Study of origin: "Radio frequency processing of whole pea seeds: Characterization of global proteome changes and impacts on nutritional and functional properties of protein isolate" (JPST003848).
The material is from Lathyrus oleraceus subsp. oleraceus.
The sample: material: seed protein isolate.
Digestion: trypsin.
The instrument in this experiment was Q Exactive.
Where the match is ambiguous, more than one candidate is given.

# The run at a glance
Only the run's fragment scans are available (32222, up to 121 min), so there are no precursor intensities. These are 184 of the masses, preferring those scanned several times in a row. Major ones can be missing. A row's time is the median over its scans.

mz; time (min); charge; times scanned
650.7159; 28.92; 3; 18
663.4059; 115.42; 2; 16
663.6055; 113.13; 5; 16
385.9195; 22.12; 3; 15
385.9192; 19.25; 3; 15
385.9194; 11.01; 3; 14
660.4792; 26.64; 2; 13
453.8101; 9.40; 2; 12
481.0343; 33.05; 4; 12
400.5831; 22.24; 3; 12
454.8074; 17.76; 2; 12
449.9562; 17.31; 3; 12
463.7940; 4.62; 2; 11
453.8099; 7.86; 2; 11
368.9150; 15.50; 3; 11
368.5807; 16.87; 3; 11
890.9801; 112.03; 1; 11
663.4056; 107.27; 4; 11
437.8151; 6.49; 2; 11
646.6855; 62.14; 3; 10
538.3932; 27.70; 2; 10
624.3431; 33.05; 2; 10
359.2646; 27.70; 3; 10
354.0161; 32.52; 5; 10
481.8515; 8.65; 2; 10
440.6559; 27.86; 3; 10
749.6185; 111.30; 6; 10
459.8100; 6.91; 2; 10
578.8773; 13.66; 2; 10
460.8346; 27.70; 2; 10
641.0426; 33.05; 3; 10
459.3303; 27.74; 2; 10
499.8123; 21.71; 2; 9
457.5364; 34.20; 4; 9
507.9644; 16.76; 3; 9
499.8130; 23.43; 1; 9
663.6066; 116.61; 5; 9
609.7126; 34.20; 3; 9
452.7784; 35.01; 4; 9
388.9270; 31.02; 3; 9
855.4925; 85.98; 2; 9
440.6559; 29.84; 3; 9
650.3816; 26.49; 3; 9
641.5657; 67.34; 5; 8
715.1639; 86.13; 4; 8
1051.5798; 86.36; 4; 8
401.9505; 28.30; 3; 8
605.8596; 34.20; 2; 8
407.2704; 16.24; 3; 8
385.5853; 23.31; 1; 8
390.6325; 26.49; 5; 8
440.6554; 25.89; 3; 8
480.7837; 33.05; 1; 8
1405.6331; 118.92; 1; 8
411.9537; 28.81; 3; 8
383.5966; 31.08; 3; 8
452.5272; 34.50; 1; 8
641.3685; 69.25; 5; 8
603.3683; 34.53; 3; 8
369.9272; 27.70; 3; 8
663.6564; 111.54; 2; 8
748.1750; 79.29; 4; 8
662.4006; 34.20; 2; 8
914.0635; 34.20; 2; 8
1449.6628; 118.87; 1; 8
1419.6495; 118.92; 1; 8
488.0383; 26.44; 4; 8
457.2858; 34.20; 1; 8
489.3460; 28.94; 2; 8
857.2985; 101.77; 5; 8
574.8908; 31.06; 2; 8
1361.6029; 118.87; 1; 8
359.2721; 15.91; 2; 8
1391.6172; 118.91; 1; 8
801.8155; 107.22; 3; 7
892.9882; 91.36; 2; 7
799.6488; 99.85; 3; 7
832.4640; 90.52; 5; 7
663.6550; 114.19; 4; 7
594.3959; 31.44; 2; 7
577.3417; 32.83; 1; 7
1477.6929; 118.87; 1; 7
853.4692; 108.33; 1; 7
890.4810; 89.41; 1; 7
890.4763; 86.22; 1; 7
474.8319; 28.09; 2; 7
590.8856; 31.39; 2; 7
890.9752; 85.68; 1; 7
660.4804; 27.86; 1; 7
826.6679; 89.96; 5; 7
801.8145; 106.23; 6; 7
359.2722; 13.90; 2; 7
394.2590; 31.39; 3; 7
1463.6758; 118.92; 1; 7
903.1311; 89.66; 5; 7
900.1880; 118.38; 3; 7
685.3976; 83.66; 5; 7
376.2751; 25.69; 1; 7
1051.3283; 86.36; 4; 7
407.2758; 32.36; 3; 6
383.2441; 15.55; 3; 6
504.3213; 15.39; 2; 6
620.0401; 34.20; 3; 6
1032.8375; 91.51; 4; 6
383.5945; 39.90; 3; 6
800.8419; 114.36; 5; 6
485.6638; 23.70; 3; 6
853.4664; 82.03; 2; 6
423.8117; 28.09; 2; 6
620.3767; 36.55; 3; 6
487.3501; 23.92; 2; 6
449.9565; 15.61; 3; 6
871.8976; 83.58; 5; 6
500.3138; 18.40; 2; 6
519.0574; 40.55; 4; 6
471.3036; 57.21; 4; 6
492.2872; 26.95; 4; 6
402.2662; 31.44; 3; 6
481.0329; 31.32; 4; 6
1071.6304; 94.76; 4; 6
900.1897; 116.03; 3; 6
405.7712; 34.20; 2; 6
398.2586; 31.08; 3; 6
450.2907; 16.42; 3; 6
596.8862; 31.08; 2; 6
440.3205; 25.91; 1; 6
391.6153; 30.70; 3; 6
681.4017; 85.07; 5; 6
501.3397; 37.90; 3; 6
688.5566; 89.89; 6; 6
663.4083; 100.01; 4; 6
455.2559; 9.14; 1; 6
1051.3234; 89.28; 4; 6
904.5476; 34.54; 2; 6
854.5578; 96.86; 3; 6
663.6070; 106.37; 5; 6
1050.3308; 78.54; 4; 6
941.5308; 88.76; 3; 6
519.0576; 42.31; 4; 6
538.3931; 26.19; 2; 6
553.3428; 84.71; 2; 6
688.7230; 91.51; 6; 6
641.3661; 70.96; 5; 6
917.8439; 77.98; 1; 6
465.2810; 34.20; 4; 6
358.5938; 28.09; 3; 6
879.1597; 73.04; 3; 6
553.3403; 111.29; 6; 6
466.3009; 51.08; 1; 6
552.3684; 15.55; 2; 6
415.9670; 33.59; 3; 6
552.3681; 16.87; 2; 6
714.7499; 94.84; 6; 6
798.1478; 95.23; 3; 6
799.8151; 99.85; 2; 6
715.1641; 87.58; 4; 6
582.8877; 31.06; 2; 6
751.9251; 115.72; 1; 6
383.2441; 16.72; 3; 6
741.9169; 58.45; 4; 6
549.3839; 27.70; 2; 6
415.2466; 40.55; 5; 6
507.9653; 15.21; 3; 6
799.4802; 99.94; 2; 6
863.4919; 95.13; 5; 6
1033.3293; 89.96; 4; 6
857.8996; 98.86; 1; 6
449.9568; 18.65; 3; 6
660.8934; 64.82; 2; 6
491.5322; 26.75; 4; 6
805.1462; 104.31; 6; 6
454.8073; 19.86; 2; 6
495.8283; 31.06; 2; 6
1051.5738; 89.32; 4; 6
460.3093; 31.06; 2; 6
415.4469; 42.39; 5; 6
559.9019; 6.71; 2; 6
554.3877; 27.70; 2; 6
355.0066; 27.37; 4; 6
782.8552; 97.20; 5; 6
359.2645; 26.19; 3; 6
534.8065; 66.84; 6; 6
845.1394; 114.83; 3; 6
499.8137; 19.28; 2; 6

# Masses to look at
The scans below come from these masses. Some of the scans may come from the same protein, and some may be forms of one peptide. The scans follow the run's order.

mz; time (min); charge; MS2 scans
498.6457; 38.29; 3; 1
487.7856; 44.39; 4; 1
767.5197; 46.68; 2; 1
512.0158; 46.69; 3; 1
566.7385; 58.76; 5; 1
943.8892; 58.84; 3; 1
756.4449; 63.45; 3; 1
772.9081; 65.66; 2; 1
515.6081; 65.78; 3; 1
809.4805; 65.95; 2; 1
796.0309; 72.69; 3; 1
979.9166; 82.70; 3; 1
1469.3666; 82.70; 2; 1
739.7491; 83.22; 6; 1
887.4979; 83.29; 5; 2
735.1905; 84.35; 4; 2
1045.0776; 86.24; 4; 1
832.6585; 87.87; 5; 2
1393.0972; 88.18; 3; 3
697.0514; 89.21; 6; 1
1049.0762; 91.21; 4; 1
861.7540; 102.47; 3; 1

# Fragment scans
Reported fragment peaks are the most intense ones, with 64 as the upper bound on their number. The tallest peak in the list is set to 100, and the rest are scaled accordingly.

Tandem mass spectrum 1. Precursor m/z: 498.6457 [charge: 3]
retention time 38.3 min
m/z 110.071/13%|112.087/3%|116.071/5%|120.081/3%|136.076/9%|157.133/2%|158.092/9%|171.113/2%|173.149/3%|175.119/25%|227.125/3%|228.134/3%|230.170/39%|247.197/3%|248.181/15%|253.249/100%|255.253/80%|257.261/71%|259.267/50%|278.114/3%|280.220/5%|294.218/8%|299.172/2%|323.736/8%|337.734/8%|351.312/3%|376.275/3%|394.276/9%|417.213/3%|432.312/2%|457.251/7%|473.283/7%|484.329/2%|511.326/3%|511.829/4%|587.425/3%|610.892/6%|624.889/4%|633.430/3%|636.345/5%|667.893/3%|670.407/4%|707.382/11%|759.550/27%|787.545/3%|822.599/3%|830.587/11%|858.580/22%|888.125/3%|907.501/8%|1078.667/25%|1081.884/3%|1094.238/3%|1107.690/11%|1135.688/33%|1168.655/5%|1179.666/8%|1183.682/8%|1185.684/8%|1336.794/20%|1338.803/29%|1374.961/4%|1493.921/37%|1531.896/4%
Fragment assignments:
y1 +R: 175.119
y5: 473.283
y6 +Y: 636.345
y7 +A: 707.382
y9 +SL: 907.501
b1 +[TMT6plex]-K[TMT6plex]: 587.425
b1^2: 294.218
b2^2 +S: 337.734
b3 +L: 787.545
b3^2: 394.276
b4 +A: 858.580
b5^2 +Y: 511.326
b6 +G: 1078.667
b7 +G: 1135.688
b8^2 +L: 624.889
y1-17: 158.092
a3: 759.550
a4: 830.587
a7: 1107.690
parent: 1493.921
int. GGL: 228.134
int. YGG: 278.114
int. GGLA: 299.172
immonium R-17: 112.087
immonium Y: 136.076
tag ion: 230.170
Match: [TMT6plex]-K[TMT6plex]SLAYGGLAR (prob. 99%)

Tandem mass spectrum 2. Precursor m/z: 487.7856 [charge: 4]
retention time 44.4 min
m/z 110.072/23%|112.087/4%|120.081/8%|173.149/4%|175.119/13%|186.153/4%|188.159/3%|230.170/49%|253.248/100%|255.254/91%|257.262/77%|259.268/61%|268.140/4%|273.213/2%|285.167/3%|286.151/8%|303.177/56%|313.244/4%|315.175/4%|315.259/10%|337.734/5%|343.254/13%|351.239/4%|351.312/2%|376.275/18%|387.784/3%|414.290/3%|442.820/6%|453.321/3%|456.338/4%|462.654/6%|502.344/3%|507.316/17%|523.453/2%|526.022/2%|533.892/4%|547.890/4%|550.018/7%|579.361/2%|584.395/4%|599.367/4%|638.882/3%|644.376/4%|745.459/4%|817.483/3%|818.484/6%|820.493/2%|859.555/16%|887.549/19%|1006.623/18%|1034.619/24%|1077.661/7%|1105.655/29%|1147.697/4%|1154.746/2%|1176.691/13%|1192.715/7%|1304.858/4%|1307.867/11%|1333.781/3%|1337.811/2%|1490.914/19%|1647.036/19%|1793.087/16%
Fragment assignments:
y1 +K[TMT6plex]: 376.275
y2 +M: 507.316
y3 +H: 644.376
b2^2 +[TMT6plex]-K[TMT6plex]N: 351.239
b3 +W: 887.549
b4 +F: 1034.619
b5 +A: 1105.655
b6 +A: 1176.691
a3: 859.555
a4: 1006.623
a5: 1077.661
immonium H: 110.072
immonium F: 120.081
tag ion: 230.170
Match: [TMT6plex]-K[TMT6plex]NWFAAQHMK[TMT6plex] (prob. 99%)

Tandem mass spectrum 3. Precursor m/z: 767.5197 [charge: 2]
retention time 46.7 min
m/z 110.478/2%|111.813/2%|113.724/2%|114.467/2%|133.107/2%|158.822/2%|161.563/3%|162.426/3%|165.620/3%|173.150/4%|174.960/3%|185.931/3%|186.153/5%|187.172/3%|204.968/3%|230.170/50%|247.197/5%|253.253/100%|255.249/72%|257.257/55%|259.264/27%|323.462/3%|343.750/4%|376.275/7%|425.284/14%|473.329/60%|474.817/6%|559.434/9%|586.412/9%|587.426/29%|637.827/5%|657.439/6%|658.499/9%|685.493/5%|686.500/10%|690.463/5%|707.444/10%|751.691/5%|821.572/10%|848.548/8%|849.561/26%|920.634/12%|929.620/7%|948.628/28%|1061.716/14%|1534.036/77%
Fragment assignments:
y1 +K[TMT6plex]: 376.275
y2 +P: 473.329
y3 +L: 586.412
y4 +V: 685.493
y5 +Y: 848.548
b1 +[TMT6plex]-K[TMT6plex]: 587.426
b2 +V: 686.500
b3 +Y: 849.561
b4 +V: 948.628
b4^2: 474.817
b5 +L: 1061.716
a1: 559.434
a2: 658.499
a3: 821.572
a4: 920.634
parent: 1534.036
tag ion: 230.170
Match: [TMT6plex]-K[TMT6plex]VYVLPK[TMT6plex] (prob. 99%)

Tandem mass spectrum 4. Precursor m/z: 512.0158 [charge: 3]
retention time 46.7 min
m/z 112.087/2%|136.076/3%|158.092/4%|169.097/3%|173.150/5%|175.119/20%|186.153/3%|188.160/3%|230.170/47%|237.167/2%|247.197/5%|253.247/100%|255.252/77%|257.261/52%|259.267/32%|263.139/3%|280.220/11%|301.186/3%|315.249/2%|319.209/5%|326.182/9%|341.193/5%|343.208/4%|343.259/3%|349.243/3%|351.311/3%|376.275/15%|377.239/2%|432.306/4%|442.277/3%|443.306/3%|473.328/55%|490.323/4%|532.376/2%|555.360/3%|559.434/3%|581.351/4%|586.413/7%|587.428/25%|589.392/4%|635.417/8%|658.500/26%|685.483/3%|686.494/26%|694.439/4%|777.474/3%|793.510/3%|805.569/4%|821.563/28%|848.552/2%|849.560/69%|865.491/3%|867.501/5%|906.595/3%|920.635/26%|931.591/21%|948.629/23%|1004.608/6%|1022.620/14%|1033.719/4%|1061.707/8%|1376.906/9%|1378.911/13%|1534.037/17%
Same neutral mass as scan 3, at another charge and at about the same time. The peaks in common include scan 3's b3, b4, b5, y1, y2, y3, y4 and y5.
Fragment assignments:
y1 +K[TMT6plex]: 376.275
y2 +P: 473.328
y2^2: 237.167
y3 +L: 586.413
y4 +V: 685.483
y5 +Y: 848.552
b1 +[TMT6plex]-K[TMT6plex]: 587.428
b2 +V: 686.494
b3 +Y: 849.560
b4 +V: 948.629
b5 +L: 1061.707
a1: 559.434
a2: 658.500
a3: 821.563
a4: 920.635
a5: 1033.719
parent: 1534.037
immonium Y: 136.076
tag ion: 230.170
Match: [TMT6plex]-K[TMT6plex]VYVLPK[TMT6plex] (prob. 99%)

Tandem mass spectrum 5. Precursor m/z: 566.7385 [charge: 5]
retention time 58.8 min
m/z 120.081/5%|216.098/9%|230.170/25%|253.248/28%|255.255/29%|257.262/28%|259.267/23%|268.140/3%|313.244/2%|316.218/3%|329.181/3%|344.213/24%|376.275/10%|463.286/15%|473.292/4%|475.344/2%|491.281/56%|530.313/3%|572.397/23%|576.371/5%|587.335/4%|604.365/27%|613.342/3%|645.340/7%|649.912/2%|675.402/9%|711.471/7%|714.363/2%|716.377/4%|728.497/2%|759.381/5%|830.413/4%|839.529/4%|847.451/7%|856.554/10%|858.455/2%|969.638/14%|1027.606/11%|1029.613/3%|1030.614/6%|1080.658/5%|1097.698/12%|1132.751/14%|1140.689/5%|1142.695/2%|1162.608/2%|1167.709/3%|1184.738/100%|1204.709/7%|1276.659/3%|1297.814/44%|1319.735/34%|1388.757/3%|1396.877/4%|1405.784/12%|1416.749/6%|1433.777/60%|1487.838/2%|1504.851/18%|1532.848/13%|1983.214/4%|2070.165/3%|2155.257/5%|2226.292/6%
Fragment assignments:
y1 +K[TMT6plex]: 376.275
y2 +V: 475.344
y3 +P: 572.397
y4 +R: 728.497
y5 +Q: 856.554
y6 +I: 969.638
y7 +Q: 1097.698
y8 +S: 1184.738
y9 +I: 1297.814
y10 +V: 1396.877
y13 +K[TMT6plex]DN: 1983.214
y15 +GD: 2155.257
y16 +A: 2226.292
b1 +[TMT6plex]-N: 344.213
b2 +F: 491.281
b3 +L: 604.365
b4 +A: 675.402
b6 +GD: 847.451
b7 +K[TMT6plex]: 1204.709
b8 +D: 1319.735
b9 +N: 1433.777
b10 +V: 1532.848
y4-17: 711.471
y5-17: 839.529
y8-17: 1167.709
b3-17: 587.335
b9-17: 1416.749
a1: 316.218
a2: 463.286
a3: 576.371
a9: 1405.784
a10: 1504.851
int. SQ: 216.098
int. ISQ: 329.181
int. DK[TMT6plex]: 473.292
int. GDK[TMT6plex]: 530.313
int. GDK[TMT6plex]D: 645.340
immonium F: 120.081
tag ion: 230.170
Match: [TMT6plex]-NFLAGDK[TMT6plex]DNVISQIQRPVK[TMT6plex] (prob. 99%)

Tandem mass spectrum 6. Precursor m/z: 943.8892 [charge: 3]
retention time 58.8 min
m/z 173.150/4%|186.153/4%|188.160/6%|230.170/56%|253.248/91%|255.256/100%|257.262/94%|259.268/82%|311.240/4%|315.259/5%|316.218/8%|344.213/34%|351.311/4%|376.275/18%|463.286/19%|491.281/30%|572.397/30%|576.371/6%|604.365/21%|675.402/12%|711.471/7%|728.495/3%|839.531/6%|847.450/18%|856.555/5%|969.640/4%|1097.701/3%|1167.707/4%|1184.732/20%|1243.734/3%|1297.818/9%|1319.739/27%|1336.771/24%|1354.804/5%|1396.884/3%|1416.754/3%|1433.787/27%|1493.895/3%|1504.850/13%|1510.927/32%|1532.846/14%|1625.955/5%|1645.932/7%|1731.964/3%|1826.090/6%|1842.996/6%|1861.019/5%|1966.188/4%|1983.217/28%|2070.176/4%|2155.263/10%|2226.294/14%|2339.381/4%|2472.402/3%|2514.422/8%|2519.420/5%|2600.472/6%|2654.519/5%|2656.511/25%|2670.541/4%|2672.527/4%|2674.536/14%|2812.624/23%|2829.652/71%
The same neutral mass as scan 5, in a different charge state and at about the same time. Recurring here: scan 5's y6, y7, y8, y9, y10, y13, y15 and y16.
Fragment assignments:
y1 +K[TMT6plex]: 376.275
y3 +PV: 572.397
y4 +R: 728.495
y5 +Q: 856.555
y6 +I: 969.640
y7 +Q: 1097.701
y8 +S: 1184.732
y9 +I: 1297.818
y10 +V: 1396.884
y11 +N: 1510.927
y12 +D: 1625.955
y13 +K[TMT6plex]: 1983.217
y15 +GD: 2155.263
y16 +A: 2226.294
y17 +L: 2339.381
y18^2 +F: 1243.734
b1 +[TMT6plex]-N: 344.213
b2 +F: 491.281
b3 +L: 604.365
b4 +A: 675.402
b6 +GD: 847.450
b8 +K[TMT6plex]D: 1319.739
b9 +N: 1433.787
b10 +V: 1532.846
b11 +I: 1645.932
b13 +SQ: 1861.019
y4-17: 711.471
y5-17: 839.531
y8-17: 1167.707
y11-17: 1493.895
y13-17: 1966.188
b9-17: 1416.754
b13-18: 1842.996
a1: 316.218
a2: 463.286
a3: 576.371
a10: 1504.850
parent: 2829.652
tag ion: 230.170
Match: [TMT6plex]-NFLAGDK[TMT6plex]DNVISQIQRPVK[TMT6plex] (prob. 99%)

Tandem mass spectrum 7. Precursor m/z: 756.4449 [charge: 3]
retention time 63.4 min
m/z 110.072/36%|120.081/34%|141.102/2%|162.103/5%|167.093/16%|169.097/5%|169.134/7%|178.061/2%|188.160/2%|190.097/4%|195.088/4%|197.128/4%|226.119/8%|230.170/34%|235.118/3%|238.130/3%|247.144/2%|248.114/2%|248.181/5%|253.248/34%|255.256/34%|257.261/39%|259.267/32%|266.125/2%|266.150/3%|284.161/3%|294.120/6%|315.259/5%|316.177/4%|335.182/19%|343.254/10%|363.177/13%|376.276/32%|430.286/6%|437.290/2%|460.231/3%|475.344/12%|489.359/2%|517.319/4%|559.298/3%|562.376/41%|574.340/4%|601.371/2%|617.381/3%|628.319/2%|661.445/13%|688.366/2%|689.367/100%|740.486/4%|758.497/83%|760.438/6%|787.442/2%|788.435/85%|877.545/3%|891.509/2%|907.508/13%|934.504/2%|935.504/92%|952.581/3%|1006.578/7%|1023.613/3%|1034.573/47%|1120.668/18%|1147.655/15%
Fragment assignments:
y1 +K[TMT6plex]: 376.276
y2 +V: 475.344
y3 +S: 562.376
y4 +V: 661.445
y5 +P: 758.497
y7 +GH: 952.581
y8 +A: 1023.613
y9 +P: 1120.668
y10^2 +I: 617.381
b1 +[TMT6plex]-L: 343.254
b2 +S: 430.286
b3 +S: 517.319
b4 +G: 574.340
b5 +D: 689.367
b6 +V: 788.435
b7 +F: 935.504
b8 +V: 1034.573
b9 +I: 1147.655
y5-18: 740.486
y6-18: 877.545
a1: 315.259
a6: 760.438
a7: 907.508
a8: 1006.578
int. PA-28: 141.102
int. GH-28: 167.093
int. PA: 169.097
int. PV-28: 169.134
int. GH: 195.088
int. PV: 197.128
int. PAG: 226.119
int. HP: 235.118
int. VF: 247.144
int. AGH: 266.125
int. PVS-18: 266.150
int. PVS: 284.161
int. PAGH: 363.177
int. PAGHP: 460.231
int. PAGHPV: 559.298
immonium H: 110.072
immonium F: 120.081
tag ion: 230.170
Match: [TMT6plex]-LSSGDVFVIPAGHPVSVK[TMT6plex] (prob. 99%)

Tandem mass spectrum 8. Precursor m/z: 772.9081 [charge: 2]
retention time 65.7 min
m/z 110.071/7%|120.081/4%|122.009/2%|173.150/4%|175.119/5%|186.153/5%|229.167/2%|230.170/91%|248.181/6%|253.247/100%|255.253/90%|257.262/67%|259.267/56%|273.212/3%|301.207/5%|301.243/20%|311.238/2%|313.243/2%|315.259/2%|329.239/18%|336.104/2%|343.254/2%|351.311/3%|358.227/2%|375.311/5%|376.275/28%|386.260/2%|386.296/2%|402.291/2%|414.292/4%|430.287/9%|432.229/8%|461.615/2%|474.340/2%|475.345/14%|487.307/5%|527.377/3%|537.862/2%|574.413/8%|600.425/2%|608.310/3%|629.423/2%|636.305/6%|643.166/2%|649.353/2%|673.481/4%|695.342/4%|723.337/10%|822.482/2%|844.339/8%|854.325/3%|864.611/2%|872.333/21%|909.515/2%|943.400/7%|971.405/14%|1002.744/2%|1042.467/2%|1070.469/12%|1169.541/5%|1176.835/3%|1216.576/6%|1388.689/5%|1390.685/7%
Fragment assignments:
y1 +K[+229.1629]: 376.275
y2 +V: 475.345
y3 +V: 574.413
y4 +V: 673.481
y5 +C[+45.9877]: 822.482
y6 +S: 909.515
y9 +TGC[+45.9877]: 1216.576
b1 +[+229.1629]-V: 329.239
b2 +T: 430.287
b3 +G: 487.307
b4 +C[+45.9877]: 636.305
b5 +S: 723.337
b6 +C[+45.9877]: 872.333
b7 +V: 971.405
b8 +V: 1070.469
b9 +V: 1169.541
b6-18: 854.325
a1: 301.243
a2: 402.291
a4: 608.310
a5: 695.342
a6: 844.339
int. SC[+45.9877]V: 336.104
tag ion: 230.170
Match: [+229.1629]-VTGC[+45.9877]SC[+45.9877]VVVK[+229.1629] (prob. 90%)

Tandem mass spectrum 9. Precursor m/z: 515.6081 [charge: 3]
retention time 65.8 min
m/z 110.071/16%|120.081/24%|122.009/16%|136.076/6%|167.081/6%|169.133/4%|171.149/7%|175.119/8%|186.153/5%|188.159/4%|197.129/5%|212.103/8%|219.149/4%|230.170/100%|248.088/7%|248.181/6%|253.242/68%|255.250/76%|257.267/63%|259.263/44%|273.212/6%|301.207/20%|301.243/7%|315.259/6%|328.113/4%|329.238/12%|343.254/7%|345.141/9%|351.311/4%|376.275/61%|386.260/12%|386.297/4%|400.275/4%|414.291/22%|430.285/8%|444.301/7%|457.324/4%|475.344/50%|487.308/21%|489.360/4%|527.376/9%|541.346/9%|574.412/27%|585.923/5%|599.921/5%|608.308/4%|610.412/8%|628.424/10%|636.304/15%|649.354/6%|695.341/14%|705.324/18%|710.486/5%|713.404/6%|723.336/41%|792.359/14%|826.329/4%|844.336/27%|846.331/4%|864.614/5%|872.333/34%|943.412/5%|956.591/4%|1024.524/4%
Same neutral mass as scan 8, in a different charge state and at about the same time. Shared peaks include that scan's b2, b3, b4, b5, b6, y1, y2 and y3.
Fragment assignments:
y1 +K[+229.1629]: 376.275
y2 +V: 475.344
y3 +V: 574.412
b1 +[+229.1629]-V: 329.238
b2 +T: 430.285
b3 +G: 487.308
b4 +C[+45.9877]: 636.304
b5 +S: 723.336
b6 +C[+45.9877]: 872.333
b5-18: 705.324
a1: 301.243
a4: 608.308
a5: 695.341
a6: 844.336
tag ion: 230.170
Match: [+229.1629]-VTGC[+45.9877]SC[+45.9877]VVVK[+229.1629] (prob. 90%)

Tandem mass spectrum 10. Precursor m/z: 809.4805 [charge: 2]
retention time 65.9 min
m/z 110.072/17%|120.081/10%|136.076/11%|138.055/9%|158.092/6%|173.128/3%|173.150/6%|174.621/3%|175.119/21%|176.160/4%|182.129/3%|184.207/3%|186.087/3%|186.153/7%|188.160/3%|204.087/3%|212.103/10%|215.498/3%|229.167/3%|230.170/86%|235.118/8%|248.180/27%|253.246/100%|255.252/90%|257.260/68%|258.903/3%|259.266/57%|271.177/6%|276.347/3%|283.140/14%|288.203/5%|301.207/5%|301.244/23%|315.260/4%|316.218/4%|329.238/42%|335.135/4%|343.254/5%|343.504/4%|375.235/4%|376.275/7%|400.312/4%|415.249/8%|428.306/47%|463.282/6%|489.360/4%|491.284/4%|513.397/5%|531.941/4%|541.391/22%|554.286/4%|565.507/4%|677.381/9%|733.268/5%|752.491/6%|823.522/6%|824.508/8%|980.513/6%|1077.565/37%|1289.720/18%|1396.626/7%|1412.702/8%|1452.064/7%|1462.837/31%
Fragment assignments:
y1 +R: 175.119
y2 +L: 288.203
y3 +S: 375.235
y9: 980.513
y10 +P: 1077.565
y12 +VI: 1289.720
b1 +[TMT6plex]-V: 329.238
b2 +V: 428.306
b3 +I: 541.391
b5 +PN: 752.491
b6 +A: 823.522
y1-17: 158.092
y2-17: 271.177
a1: 301.244
a2: 400.312
a3: 513.397
int. PNA: 283.140
immonium Y: 136.076
tag ion: 230.170
Match: [TMT6plex]-VVIPNAYGLSSLR (prob. 99%)

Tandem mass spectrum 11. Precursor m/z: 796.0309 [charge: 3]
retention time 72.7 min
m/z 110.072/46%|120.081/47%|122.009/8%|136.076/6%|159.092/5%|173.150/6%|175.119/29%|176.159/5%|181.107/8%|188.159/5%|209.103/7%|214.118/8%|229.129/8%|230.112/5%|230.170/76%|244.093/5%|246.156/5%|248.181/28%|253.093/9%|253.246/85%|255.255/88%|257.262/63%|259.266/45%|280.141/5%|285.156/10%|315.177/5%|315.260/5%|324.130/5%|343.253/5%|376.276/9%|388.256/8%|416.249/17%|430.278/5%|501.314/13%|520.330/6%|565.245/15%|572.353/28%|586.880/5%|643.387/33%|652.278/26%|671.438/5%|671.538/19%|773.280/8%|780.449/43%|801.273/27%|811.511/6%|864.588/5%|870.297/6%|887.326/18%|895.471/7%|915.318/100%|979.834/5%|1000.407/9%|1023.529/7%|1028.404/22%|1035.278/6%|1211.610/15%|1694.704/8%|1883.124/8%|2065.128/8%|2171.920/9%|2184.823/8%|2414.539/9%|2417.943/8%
Fragment assignments:
y1 +R: 175.119
y2 +A: 246.156
y4 +AI: 430.278
y5 +A: 501.314
y6 +A: 572.353
y7 +A: 643.387
y8 +H: 780.449
y9 +D: 895.471
y10 +Q: 1023.529
y12 +ST: 1211.610
b1 +[+229.1629]-W: 416.249
b2 +C[+45.9877]: 565.245
b3 +S: 652.278
b4 +C[+45.9877]: 801.273
b5 +N: 915.318
b6 +I: 1028.404
y2-17: 229.129
a1: 388.256
a4: 773.280
a5: 887.326
a6: 1000.407
int. HA-28: 181.107
int. HA: 209.103
int. AAA: 214.118
int. TQ: 230.112
int. QD: 244.093
int. DH: 253.093
int. HAA: 280.141
int. AAAA: 285.156
int. DHA: 324.130
immonium H: 110.072
immonium F: 120.081
immonium W: 159.092
tag ion: 230.170
Match: [+229.1629]-WC[+45.9877]SC[+45.9877]NIFSTQDHAAAAIAR (prob. 90%)

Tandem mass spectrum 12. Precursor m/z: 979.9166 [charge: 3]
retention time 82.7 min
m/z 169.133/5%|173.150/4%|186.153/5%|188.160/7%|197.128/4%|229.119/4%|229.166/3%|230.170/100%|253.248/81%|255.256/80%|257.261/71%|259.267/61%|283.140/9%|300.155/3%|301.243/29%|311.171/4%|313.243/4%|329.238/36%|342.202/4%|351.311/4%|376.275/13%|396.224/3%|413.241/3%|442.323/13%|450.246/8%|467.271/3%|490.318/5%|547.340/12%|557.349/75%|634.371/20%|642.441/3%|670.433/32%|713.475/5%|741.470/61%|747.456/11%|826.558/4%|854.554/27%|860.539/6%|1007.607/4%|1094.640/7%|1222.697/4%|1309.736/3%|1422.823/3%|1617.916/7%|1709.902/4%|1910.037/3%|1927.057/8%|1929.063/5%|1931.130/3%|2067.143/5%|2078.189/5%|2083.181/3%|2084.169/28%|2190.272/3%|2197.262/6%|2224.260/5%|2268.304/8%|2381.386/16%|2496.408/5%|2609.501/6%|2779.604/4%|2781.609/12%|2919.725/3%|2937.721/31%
Fragment assignments:
y1 +K[TMT6plex]: 376.275
y2 +N: 490.318
y3 +G: 547.340
y4 +S: 634.371
y5 +L: 747.456
y6 +L: 860.539
y7 +F: 1007.607
y8 +S: 1094.640
y9 +Q: 1222.697
y13: 1617.916
y17: 2084.169
y18 +I: 2197.262
y19 +A: 2268.304
y20 +L: 2381.386
y21 +D: 2496.408
y22 +L: 2609.501
b1 +[TMT6plex]-V: 329.238
b2 +L: 442.323
b3 +D: 557.349
b4 +L: 670.433
b5 +A: 741.470
b6 +I: 854.554
b16: 1931.130
b17 +F: 2078.189
y17-17: 2067.143
a1: 301.243
a4: 642.441
a5: 713.475
a6: 826.558
parent: 2937.721
int. PV-28: 169.133
int. PV: 197.128
int. LD: 229.119
int. PGQ: 283.140
int. DLA: 300.155
int. PVN: 311.171
int. LDL: 342.202
int. PGQL: 396.224
int. LDLA: 413.241
int. PVNR: 467.271
tag ion: 230.170
Match: [TMT6plex]-VLDLAIPVNRPGQLQSFLLSGNK[TMT6plex] (prob. 99%)

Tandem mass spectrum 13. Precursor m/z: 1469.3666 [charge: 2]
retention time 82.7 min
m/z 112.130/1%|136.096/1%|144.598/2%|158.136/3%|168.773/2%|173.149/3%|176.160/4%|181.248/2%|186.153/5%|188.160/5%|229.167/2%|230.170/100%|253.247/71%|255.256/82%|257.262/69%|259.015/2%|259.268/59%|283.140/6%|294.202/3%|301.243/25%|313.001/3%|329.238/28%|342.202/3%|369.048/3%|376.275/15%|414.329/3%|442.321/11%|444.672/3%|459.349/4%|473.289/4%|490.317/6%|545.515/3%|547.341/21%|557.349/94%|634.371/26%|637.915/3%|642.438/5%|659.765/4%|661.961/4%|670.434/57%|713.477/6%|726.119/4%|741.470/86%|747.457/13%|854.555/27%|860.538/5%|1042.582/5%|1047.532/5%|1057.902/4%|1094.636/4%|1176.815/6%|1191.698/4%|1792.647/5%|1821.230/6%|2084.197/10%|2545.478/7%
Same neutral mass as scan 12, in a different charge state and at about the same time. Shared peaks include scan 12's b6, y1, y2, y3, y4, y5, y6 and y8.
Fragment assignments:
y1 +K[TMT6plex]: 376.275
y2 +N: 490.317
y3 +G: 547.341
y4 +S: 634.371
y5 +L: 747.457
y6 +L: 860.538
y8 +SF: 1094.636
b1 +[TMT6plex]-V: 329.238
b2 +L: 442.321
b3 +D: 557.349
b4 +L: 670.434
b5 +A: 741.470
b6 +I: 854.555
y2-17: 473.289
a1: 301.243
a2: 414.329
a4: 642.438
a5: 713.477
int. PGQ: 283.140
int. LDL: 342.202
tag ion: 230.170
Match: [TMT6plex]-VLDLAIPVNRPGQLQSFLLSGNK[TMT6plex] (prob. 99%)

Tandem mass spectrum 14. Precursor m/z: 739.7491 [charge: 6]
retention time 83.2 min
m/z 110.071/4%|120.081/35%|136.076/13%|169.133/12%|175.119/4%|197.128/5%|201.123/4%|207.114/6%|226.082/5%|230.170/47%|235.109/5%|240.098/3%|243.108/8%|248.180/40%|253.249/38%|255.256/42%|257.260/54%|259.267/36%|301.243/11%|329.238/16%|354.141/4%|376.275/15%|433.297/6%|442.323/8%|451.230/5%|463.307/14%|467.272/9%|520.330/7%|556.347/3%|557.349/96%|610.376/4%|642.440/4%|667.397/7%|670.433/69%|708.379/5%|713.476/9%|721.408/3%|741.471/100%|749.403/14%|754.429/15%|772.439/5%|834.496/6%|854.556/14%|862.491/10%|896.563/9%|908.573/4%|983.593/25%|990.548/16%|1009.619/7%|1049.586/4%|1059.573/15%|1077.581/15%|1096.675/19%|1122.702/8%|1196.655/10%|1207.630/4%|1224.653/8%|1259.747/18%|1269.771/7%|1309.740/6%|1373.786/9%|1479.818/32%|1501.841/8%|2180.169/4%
Relative to scan 12, this peptide measures about 1495.72 Da heavier. Recurring here: that scan's b1, b2, b3, b4, b5, b6 and y1.
Fragment assignments:
y1 +K[TMT6plex]: 376.275
y2 +S: 463.307
y3 +F: 610.376
y4 +G: 667.397
y5 +S: 754.429
b1 +[TMT6plex]-V: 329.238
b2 +L: 442.323
b3 +D: 557.349
b4 +L: 670.433
b5 +A: 741.471
b6 +I: 854.556
a1: 301.243
a4: 642.440
a5: 713.476
int. PVNR: 467.272
immonium F: 120.081
immonium Y: 136.076
tag ion: 230.170
Match: [TMT6plex]-VLDLAIPVNRPGQLQSFLLSGNK[TMT6plex]NQQNYLSGFSK[TMT6plex] (prob. 90%)

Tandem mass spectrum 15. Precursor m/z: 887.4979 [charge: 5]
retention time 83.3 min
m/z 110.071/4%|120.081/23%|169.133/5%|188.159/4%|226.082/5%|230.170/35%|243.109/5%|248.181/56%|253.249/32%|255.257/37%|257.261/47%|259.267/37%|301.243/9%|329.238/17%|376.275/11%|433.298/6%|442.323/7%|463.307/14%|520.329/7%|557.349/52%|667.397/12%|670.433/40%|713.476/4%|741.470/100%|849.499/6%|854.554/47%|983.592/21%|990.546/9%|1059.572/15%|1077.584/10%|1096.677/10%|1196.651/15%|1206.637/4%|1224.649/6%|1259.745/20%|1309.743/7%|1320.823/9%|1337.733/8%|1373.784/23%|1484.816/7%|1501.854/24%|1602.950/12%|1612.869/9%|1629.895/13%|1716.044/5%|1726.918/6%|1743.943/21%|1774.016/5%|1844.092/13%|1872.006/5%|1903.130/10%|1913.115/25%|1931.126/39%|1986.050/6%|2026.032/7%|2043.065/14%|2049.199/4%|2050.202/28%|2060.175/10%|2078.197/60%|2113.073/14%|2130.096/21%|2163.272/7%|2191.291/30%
Same neutral mass as scan 14, at another charge and at about the same time. Recurring here: that scan's b2, b3, b4, b5, b6, y1, y2 and y4.
Fragment assignments:
y1 +K[TMT6plex]: 376.275
y2 +S: 463.307
y4 +GF: 667.397
b1 +[TMT6plex]-V: 329.238
b2 +L: 442.323
b3 +D: 557.349
b4 +L: 670.433
b5 +A: 741.470
b6 +I: 854.554
b10: 1320.823
b13 +PGQ: 1602.950
b14 +L: 1716.044
b15 +Q: 1844.092
b16 +S: 1931.126
b17 +F: 2078.197
b18 +L: 2191.291
y6-18: 849.499
b16-18: 1913.115
b17-18: 2060.175
a1: 301.243
a5: 713.476
a16: 1903.130
a17: 2050.202
a18: 2163.272
int. NQ: 243.109
immonium F: 120.081
tag ion: 230.170
Match: [TMT6plex]-VLDLAIPVNRPGQLQSFLLSGNK[TMT6plex]NQQNYLSGFSK[TMT6plex] (prob. 90%)

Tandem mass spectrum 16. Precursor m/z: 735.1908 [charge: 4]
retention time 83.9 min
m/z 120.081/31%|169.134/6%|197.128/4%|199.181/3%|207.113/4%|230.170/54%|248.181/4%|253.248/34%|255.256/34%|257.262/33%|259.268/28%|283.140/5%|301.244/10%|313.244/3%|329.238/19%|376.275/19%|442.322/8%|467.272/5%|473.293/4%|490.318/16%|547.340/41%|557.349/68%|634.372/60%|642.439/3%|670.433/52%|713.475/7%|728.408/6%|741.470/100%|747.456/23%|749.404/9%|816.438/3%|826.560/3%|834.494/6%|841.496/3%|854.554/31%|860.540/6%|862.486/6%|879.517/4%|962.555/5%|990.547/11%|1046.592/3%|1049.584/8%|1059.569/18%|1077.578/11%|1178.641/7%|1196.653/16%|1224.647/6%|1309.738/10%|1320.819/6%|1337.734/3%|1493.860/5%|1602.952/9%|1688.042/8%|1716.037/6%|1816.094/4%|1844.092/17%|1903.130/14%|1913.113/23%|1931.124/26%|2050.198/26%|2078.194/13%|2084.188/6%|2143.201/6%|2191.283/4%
The same neutral mass as scan 12, at another charge. Recurring here: scan 12's b17, y1, y2, y3, y4, y5, y6 and y17.
Fragment assignments:
y1 +K[TMT6plex]: 376.275
y2 +N: 490.318
y3 +G: 547.340
y4 +S: 634.372
y5 +L: 747.456
y6 +L: 860.540
y17: 2084.188
b1 +[TMT6plex]-V: 329.238
b2 +L: 442.322
b3 +D: 557.349
b4 +L: 670.433
b5 +A: 741.470
b6 +I: 854.554
b10: 1320.819
b13 +PGQ: 1602.952
b14 +L: 1716.037
b15 +Q: 1844.092
b16 +S: 1931.124
b17 +F: 2078.194
b18 +L: 2191.283
y2-17: 473.293
b16-18: 1913.113
a1: 301.244
a4: 642.439
a5: 713.475
a6: 826.560
a14: 1688.042
a15: 1816.094
a16: 1903.130
a17: 2050.198
int. PV-28: 169.134
int. PV: 197.128
int. PGQ: 283.140
int. PVNR: 467.272
immonium F: 120.081
tag ion: 230.170
Match: [TMT6plex]-VLDLAIPVNRPGQLQSFLLSGNK[TMT6plex] (prob. 99%)

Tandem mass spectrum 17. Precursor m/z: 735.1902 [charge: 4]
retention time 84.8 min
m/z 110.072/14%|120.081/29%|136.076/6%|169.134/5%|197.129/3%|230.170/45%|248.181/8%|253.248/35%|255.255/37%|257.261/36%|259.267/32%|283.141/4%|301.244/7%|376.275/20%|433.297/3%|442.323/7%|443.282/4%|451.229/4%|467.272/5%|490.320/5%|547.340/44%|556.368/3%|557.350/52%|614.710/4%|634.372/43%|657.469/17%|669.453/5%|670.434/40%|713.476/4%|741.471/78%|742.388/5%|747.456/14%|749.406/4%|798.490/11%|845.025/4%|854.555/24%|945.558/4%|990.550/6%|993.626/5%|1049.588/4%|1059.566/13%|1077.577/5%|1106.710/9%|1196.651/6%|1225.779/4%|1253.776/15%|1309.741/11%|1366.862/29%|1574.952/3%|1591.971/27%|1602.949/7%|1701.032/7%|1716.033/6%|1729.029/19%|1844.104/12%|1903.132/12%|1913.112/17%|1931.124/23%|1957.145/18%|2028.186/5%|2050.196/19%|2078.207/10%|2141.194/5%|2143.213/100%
The same precursor as scan 16. The peaks in common include scan 16's b15, b16, b17, y1, y2, y3, y4 and y5.
Fragment assignments:
y1 +K[TMT6plex]: 376.275
y2 +N: 490.320
y3 +G: 547.340
y4 +S: 634.372
y5 +L: 747.456
b2 +[TMT6plex]-VL: 442.323
b3 +D: 557.350
b4 +L: 670.434
b5 +A: 741.471
b6 +I: 854.555
b13: 1602.949
b14 +L: 1716.033
b15 +Q: 1844.104
b16 +S: 1931.124
b17 +F: 2078.207
b16-18: 1913.112
a1: 301.244
a5: 713.476
a13: 1574.952
a16: 1903.132
a17: 2050.196
int. PV-28: 169.134
int. PV: 197.129
int. PGQ: 283.141
int. PVNR: 467.272
immonium F: 120.081
tag ion: 230.170
Match: [TMT6plex]-VLDLAIPVNRPGQLQSFLLSGNK[TMT6plex] (prob. 99%)

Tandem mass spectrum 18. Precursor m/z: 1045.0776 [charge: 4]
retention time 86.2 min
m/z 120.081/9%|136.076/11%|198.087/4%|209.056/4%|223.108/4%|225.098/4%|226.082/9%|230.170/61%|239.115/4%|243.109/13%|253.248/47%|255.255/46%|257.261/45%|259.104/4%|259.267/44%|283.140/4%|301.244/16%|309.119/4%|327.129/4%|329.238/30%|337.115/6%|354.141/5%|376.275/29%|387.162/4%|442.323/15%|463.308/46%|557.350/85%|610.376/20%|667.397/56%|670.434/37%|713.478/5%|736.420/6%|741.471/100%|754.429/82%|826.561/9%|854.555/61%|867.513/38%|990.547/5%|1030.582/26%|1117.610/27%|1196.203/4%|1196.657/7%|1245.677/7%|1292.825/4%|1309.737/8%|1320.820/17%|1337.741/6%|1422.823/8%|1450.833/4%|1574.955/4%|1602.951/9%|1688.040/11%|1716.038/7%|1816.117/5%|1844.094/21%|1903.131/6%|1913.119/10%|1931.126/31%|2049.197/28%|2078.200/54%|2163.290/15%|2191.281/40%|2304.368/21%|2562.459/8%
Fragment assignments:
y1 +K[TMT6plex]: 376.275
y2 +S: 463.308
y3 +F: 610.376
y4 +G: 667.397
y5 +S: 754.429
y6 +L: 867.513
y7 +Y: 1030.582
y8 +S: 1117.610
y9 +Q: 1245.677
b1 +[TMT6plex]-V: 329.238
b2 +L: 442.323
b3 +D: 557.350
b4 +L: 670.434
b5 +A: 741.471
b6 +I: 854.555
b10: 1320.820
b13 +PGQ: 1602.951
b14 +L: 1716.038
b15 +Q: 1844.094
b16 +S: 1931.126
b17 +F: 2078.200
b18 +L: 2191.281
b19 +L: 2304.368
b20^2 +S: 1196.203
b22 +GN: 2562.459
y5-18: 736.420
b16-18: 1913.119
a1: 301.244
a5: 713.478
a6: 826.561
a10: 1292.825
a13: 1574.955
a14: 1688.040
a16: 1903.131
a18: 2163.290
int. NQ: 243.109
int. SGN: 259.104
int. PGQ: 283.140
int. SGNQ: 387.162
immonium F: 120.081
immonium Y: 136.076
tag ion: 230.170
Match: [TMT6plex]-VLDLAIPVNRPGQLQSFLLSGNQNQQSYLSGFSK[TMT6plex] (prob. 99%)

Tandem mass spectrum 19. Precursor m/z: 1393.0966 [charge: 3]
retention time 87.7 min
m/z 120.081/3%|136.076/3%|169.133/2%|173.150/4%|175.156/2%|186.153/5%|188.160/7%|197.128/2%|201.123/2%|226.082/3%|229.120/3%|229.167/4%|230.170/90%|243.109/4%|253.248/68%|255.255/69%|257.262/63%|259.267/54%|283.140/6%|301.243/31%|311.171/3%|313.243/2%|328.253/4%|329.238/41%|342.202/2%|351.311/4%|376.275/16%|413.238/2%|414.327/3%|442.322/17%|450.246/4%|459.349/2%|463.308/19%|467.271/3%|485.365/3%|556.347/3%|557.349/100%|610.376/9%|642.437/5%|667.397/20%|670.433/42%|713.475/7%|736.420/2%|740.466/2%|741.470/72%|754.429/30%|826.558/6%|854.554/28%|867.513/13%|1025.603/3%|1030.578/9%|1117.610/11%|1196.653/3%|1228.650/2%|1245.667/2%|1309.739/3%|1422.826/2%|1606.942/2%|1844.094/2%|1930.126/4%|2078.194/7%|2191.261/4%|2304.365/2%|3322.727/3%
Same neutral mass as scan 18, in a different charge state. The peaks in common include scan 18's y2, y3, y4, y5, y6, y7, y8 and y9.
Fragment assignments:
y1 +K[TMT6plex]: 376.275
y2 +S: 463.308
y3 +F: 610.376
y4 +G: 667.397
y5 +S: 754.429
y6 +L: 867.513
y7 +Y: 1030.578
y8 +S: 1117.610
y9 +Q: 1245.667
b1 +[TMT6plex]-V: 329.238
b2 +L: 442.322
b3 +D: 557.349
b4 +L: 670.433
b5 +A: 741.470
b6 +I: 854.554
b15: 1844.094
b17 +SF: 2078.194
b18 +L: 2191.261
b19 +L: 2304.365
y5-18: 736.420
y9-17: 1228.650
a1: 301.243
a2: 414.327
a4: 642.437
a5: 713.475
a6: 826.558
int. PV-28: 169.133
int. PV: 197.128
int. LS: 201.123
int. NQ: 243.109
int. PGQ: 283.140
int. PVN: 311.171
int. LDL: 342.202
int. LDLA: 413.238
int. PVNR: 467.271
immonium F: 120.081
immonium Y: 136.076
tag ion: 230.170
Match: [TMT6plex]-VLDLAIPVNRPGQLQSFLLSGNQNQQSYLSGFSK[TMT6plex] (prob. 99%)

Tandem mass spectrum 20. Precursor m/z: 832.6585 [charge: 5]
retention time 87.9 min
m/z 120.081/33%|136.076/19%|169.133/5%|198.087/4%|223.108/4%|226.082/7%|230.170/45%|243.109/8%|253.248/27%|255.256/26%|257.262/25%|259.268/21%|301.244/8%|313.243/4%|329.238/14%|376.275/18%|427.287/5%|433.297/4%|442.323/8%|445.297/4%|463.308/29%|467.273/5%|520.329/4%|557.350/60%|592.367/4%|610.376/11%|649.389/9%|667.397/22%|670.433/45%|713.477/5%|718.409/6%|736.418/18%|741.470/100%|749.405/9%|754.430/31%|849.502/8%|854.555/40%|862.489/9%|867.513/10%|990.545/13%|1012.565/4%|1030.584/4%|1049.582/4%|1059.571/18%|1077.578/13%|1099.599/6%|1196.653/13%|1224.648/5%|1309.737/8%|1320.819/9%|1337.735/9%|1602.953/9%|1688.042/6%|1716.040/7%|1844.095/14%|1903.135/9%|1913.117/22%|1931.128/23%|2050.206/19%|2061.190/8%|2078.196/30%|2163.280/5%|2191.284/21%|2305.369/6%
Fragment assignments: none made
Match: unassigned

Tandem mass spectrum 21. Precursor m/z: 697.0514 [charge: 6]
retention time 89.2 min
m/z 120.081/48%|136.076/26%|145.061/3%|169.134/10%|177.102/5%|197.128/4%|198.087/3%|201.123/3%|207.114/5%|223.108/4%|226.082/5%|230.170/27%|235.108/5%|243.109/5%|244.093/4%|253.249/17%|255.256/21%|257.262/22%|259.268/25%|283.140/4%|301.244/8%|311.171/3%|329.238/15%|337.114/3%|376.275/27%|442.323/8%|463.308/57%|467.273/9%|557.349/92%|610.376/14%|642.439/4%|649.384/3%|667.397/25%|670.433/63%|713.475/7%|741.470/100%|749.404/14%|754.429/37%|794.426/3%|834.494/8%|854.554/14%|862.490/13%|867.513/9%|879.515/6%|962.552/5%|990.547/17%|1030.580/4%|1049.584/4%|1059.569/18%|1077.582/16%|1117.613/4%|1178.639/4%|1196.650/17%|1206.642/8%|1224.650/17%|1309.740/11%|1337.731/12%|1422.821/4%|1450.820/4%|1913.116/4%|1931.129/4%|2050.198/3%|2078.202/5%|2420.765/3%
Same neutral mass as scan 19, in a different charge state, but 2 min later. The peaks in common include that scan's y1, y2, y3, y4, y5, y6, y7 and y8.
Fragment assignments:
y1 +K[TMT6plex]: 376.275
y2 +S: 463.308
y3 +F: 610.376
y4 +G: 667.397
y5 +S: 754.429
y6 +L: 867.513
y7 +Y: 1030.580
y8 +S: 1117.613
b1 +[TMT6plex]-V: 329.238
b2 +L: 442.323
b3 +D: 557.349
b4 +L: 670.433
b5 +A: 741.470
b6 +I: 854.554
b16: 1931.129
b17 +F: 2078.202
y4-18: 649.384
b16-18: 1913.116
a1: 301.244
a4: 642.439
a5: 713.475
a17: 2050.198
int. SG: 145.061
int. PV-28: 169.134
int. PV: 197.128
int. LS: 201.123
int. SF-28: 207.114
int. SF: 235.108
int. NQ: 243.109
int. PGQ: 283.140
int. PVN: 311.171
int. PVNR: 467.273
immonium F: 120.081
immonium Y: 136.076
tag ion: 230.170
Match: [TMT6plex]-VLDLAIPVNRPGQLQSFLLSGNQNQQSYLSGFSK[TMT6plex] (prob. 90%)

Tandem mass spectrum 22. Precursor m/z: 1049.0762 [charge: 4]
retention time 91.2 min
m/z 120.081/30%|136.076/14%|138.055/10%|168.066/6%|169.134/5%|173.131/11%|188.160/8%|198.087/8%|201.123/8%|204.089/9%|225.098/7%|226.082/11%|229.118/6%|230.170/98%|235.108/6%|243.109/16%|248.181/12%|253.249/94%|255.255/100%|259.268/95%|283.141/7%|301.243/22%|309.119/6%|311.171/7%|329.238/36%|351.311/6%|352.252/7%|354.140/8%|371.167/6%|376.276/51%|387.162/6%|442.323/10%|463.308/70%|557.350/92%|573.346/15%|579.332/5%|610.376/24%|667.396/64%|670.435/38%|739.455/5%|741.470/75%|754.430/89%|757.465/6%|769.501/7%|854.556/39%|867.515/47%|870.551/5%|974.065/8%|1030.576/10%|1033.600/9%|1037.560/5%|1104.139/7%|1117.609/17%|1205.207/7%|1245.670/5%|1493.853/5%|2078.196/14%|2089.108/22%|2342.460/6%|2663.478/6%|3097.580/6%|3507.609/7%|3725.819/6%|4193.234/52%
Against scan 18, this peptide measures about 15.99 Da heavier. The peaks in common include that scan's y2, y3, y4, y5, y6, y7, y8 and y9.
Fragment assignments:
y1 +K[TMT6plex]: 376.276
y2 +S: 463.308
y3 +F: 610.376
y4 +G: 667.396
y5 +S: 754.430
y6 +L: 867.515
y7 +Y: 1030.576
y8 +S: 1117.609
y9 +Q: 1245.670
b1 +[TMT6plex]-V: 329.238
b2 +L: 442.323
b3 +D: 557.350
b4 +L: 670.435
b5 +A: 741.470
b6 +I: 854.556
b16^2: 974.065
b18^2 +FL: 1104.139
a1: 301.243
int. LS: 201.123
int. LD: 229.118
int. SF: 235.108
int. NQ: 243.109
int. PVN: 311.171
int. QNQ: 371.167
int. SGNQ: 387.162
immonium F: 120.081
immonium Y: 136.076
tag ion: 230.170
Match: [TMT6plex]-VLDLAIPVNRP[Oxidation]GQLQSFLLSGNQNQQSYLSGFSK[TMT6plex] (prob. 70%)

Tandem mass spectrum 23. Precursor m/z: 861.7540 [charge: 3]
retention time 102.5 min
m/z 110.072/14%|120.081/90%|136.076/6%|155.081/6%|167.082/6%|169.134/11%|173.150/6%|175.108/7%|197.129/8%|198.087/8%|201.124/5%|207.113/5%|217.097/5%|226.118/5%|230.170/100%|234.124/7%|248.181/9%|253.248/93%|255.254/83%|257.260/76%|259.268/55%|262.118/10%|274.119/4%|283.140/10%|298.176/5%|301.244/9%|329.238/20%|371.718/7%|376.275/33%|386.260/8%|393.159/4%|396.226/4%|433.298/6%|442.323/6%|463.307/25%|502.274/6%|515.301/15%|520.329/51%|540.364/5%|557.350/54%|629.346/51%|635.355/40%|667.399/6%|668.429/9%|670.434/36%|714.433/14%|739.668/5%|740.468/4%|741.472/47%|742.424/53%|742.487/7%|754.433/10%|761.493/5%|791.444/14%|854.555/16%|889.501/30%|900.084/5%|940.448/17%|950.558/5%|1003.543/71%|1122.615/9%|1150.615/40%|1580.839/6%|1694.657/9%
Fragment assignments:
y1 +K[+229.1629]: 376.275
y2 +S: 463.307
y3 +G: 520.329
y4 +D: 635.355
y6 +GV: 791.444
y6^2: 396.226
y7 +C[+45.9877]: 940.448
b1 +[+229.1629]-V: 329.238
b2 +G: 386.260
b3 +E: 515.301
b4 +N: 629.346
b5 +L: 742.424
b6 +F: 889.501
b7 +N: 1003.543
b8 +F: 1150.615
a1: 301.244
a5: 714.433
a8: 1122.615
int. FN-28: 234.124
int. FN: 262.118
int. NFM: 393.159
immonium F: 120.081
tag ion: 230.170
Match: [+229.1629]-VGENLFNFMQSFC[+45.9877]GVDGSK[+229.1629] (prob. 90%)

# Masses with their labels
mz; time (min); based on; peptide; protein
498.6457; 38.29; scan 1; [TMT6plex]-K[TMT6plex]SLAYGGLAR; 40S ribosomal protein S12 (A0A9D4VXW1)
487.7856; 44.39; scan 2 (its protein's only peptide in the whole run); [TMT6plex]-K[TMT6plex]NWFAAQHMK[TMT6plex]; Cytochrome b-c1 complex subunit 7 (A0A9D4W0N2) (rests on one peptide)
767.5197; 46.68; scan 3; [TMT6plex]-K[TMT6plex]VYVLPK[TMT6plex]; Adenosylhomocysteinase (A0A9D4WQ43)
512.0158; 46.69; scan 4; [TMT6plex]-K[TMT6plex]VYVLPK[TMT6plex]; Adenosylhomocysteinase (A0A9D4WQ43)
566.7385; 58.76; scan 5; [TMT6plex]-NFLAGDK[TMT6plex]DNVISQIQRPVK[TMT6plex]; a variant or close relative of Vicilin (P13918)
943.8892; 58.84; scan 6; [TMT6plex]-NFLAGDK[TMT6plex]DNVISQIQRPVK[TMT6plex]; a variant or close relative of Vicilin (P13918)
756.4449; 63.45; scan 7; [TMT6plex]-LSSGDVFVIPAGHPVSVK[TMT6plex]; a variant or close relative of Vicilin (P13918)
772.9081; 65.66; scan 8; [+229.1629]-VTGC[+45.9877]SC[+45.9877]VVVK[+229.1629]; 40S ribosomal protein S12 (A0A9D4VXW1)
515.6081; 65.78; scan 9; [+229.1629]-VTGC[+45.9877]SC[+45.9877]VVVK[+229.1629]; 40S ribosomal protein S12 (A0A9D4VXW1)
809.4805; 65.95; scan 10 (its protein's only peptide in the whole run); [TMT6plex]-VVIPNAYGLSSLR; glutamine--tRNA ligase (A0A9D4WII4) (rests on one peptide)
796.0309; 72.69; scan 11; [+229.1629]-WC[+45.9877]SC[+45.9877]NIFSTQDHAAAAIAR; Adenosylhomocysteinase (A0A9D4WQ43)
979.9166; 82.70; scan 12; [TMT6plex]-VLDLAIPVNRPGQLQSFLLSGNK[TMT6plex]; a variant or close relative of Vicilin (P13918)
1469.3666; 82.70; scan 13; [TMT6plex]-VLDLAIPVNRPGQLQSFLLSGNK[TMT6plex]; a variant or close relative of Vicilin (P13918)
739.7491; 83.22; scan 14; [TMT6plex]-VLDLAIPVNRPGQLQSFLLSGNK[TMT6plex]NQQNYLSGFSK[TMT6plex]; a variant or close relative of Vicilin (P13918)
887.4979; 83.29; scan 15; [TMT6plex]-VLDLAIPVNRPGQLQSFLLSGNK[TMT6plex]NQQNYLSGFSK[TMT6plex]; a variant or close relative of Vicilin (P13918)
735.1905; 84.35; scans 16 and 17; [TMT6plex]-VLDLAIPVNRPGQLQSFLLSGNK[TMT6plex]; a variant or close relative of Vicilin (P13918)
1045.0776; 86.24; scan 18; [TMT6plex]-VLDLAIPVNRPGQLQSFLLSGNQNQQSYLSGFSK[TMT6plex]; a variant or close relative of Vicilin (P13918)
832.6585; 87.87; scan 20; unassigned; -
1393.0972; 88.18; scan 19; [TMT6plex]-VLDLAIPVNRPGQLQSFLLSGNQNQQSYLSGFSK[TMT6plex]; a variant or close relative of Vicilin (P13918)
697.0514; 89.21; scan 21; [TMT6plex]-VLDLAIPVNRPGQLQSFLLSGNQNQQSYLSGFSK[TMT6plex]; a variant or close relative of Vicilin (P13918)
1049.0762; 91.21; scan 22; [TMT6plex]-VLDLAIPVNRP[Oxidation]GQLQSFLLSGNQNQQSYLSGFSK[TMT6plex] (uncertain); a variant or close relative of Vicilin (P13918), if the peptide is right
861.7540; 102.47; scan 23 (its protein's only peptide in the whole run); [+229.1629]-VGENLFNFMQSFC[+45.9877]GVDGSK[+229.1629]; Hikeshi-like domain-containing protein (A0A9D4YAH4) (rests on one peptide)

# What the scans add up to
- Scans 1, 8 and 9: 2 peptides of 40S ribosomal protein S12 (KIW84_076957, A0A9D4VXW1). These scans cover residues 41-50 and 120-129 of its 148 residues.
- Scans 3, 4 and 11: 2 peptides of Adenosylhomocysteinase (KIW84_052966, A0A9D4WQ43). These scans cover residues 83-101 and 435-441 of its 485 residues.
- Scans 5, 6, 7, 12, 13, 14, 15, 16, 17, 18, 19 and 21: 5 peptides of Vicilin (P13918) or of its close relatives. Scan 22 may belong here too.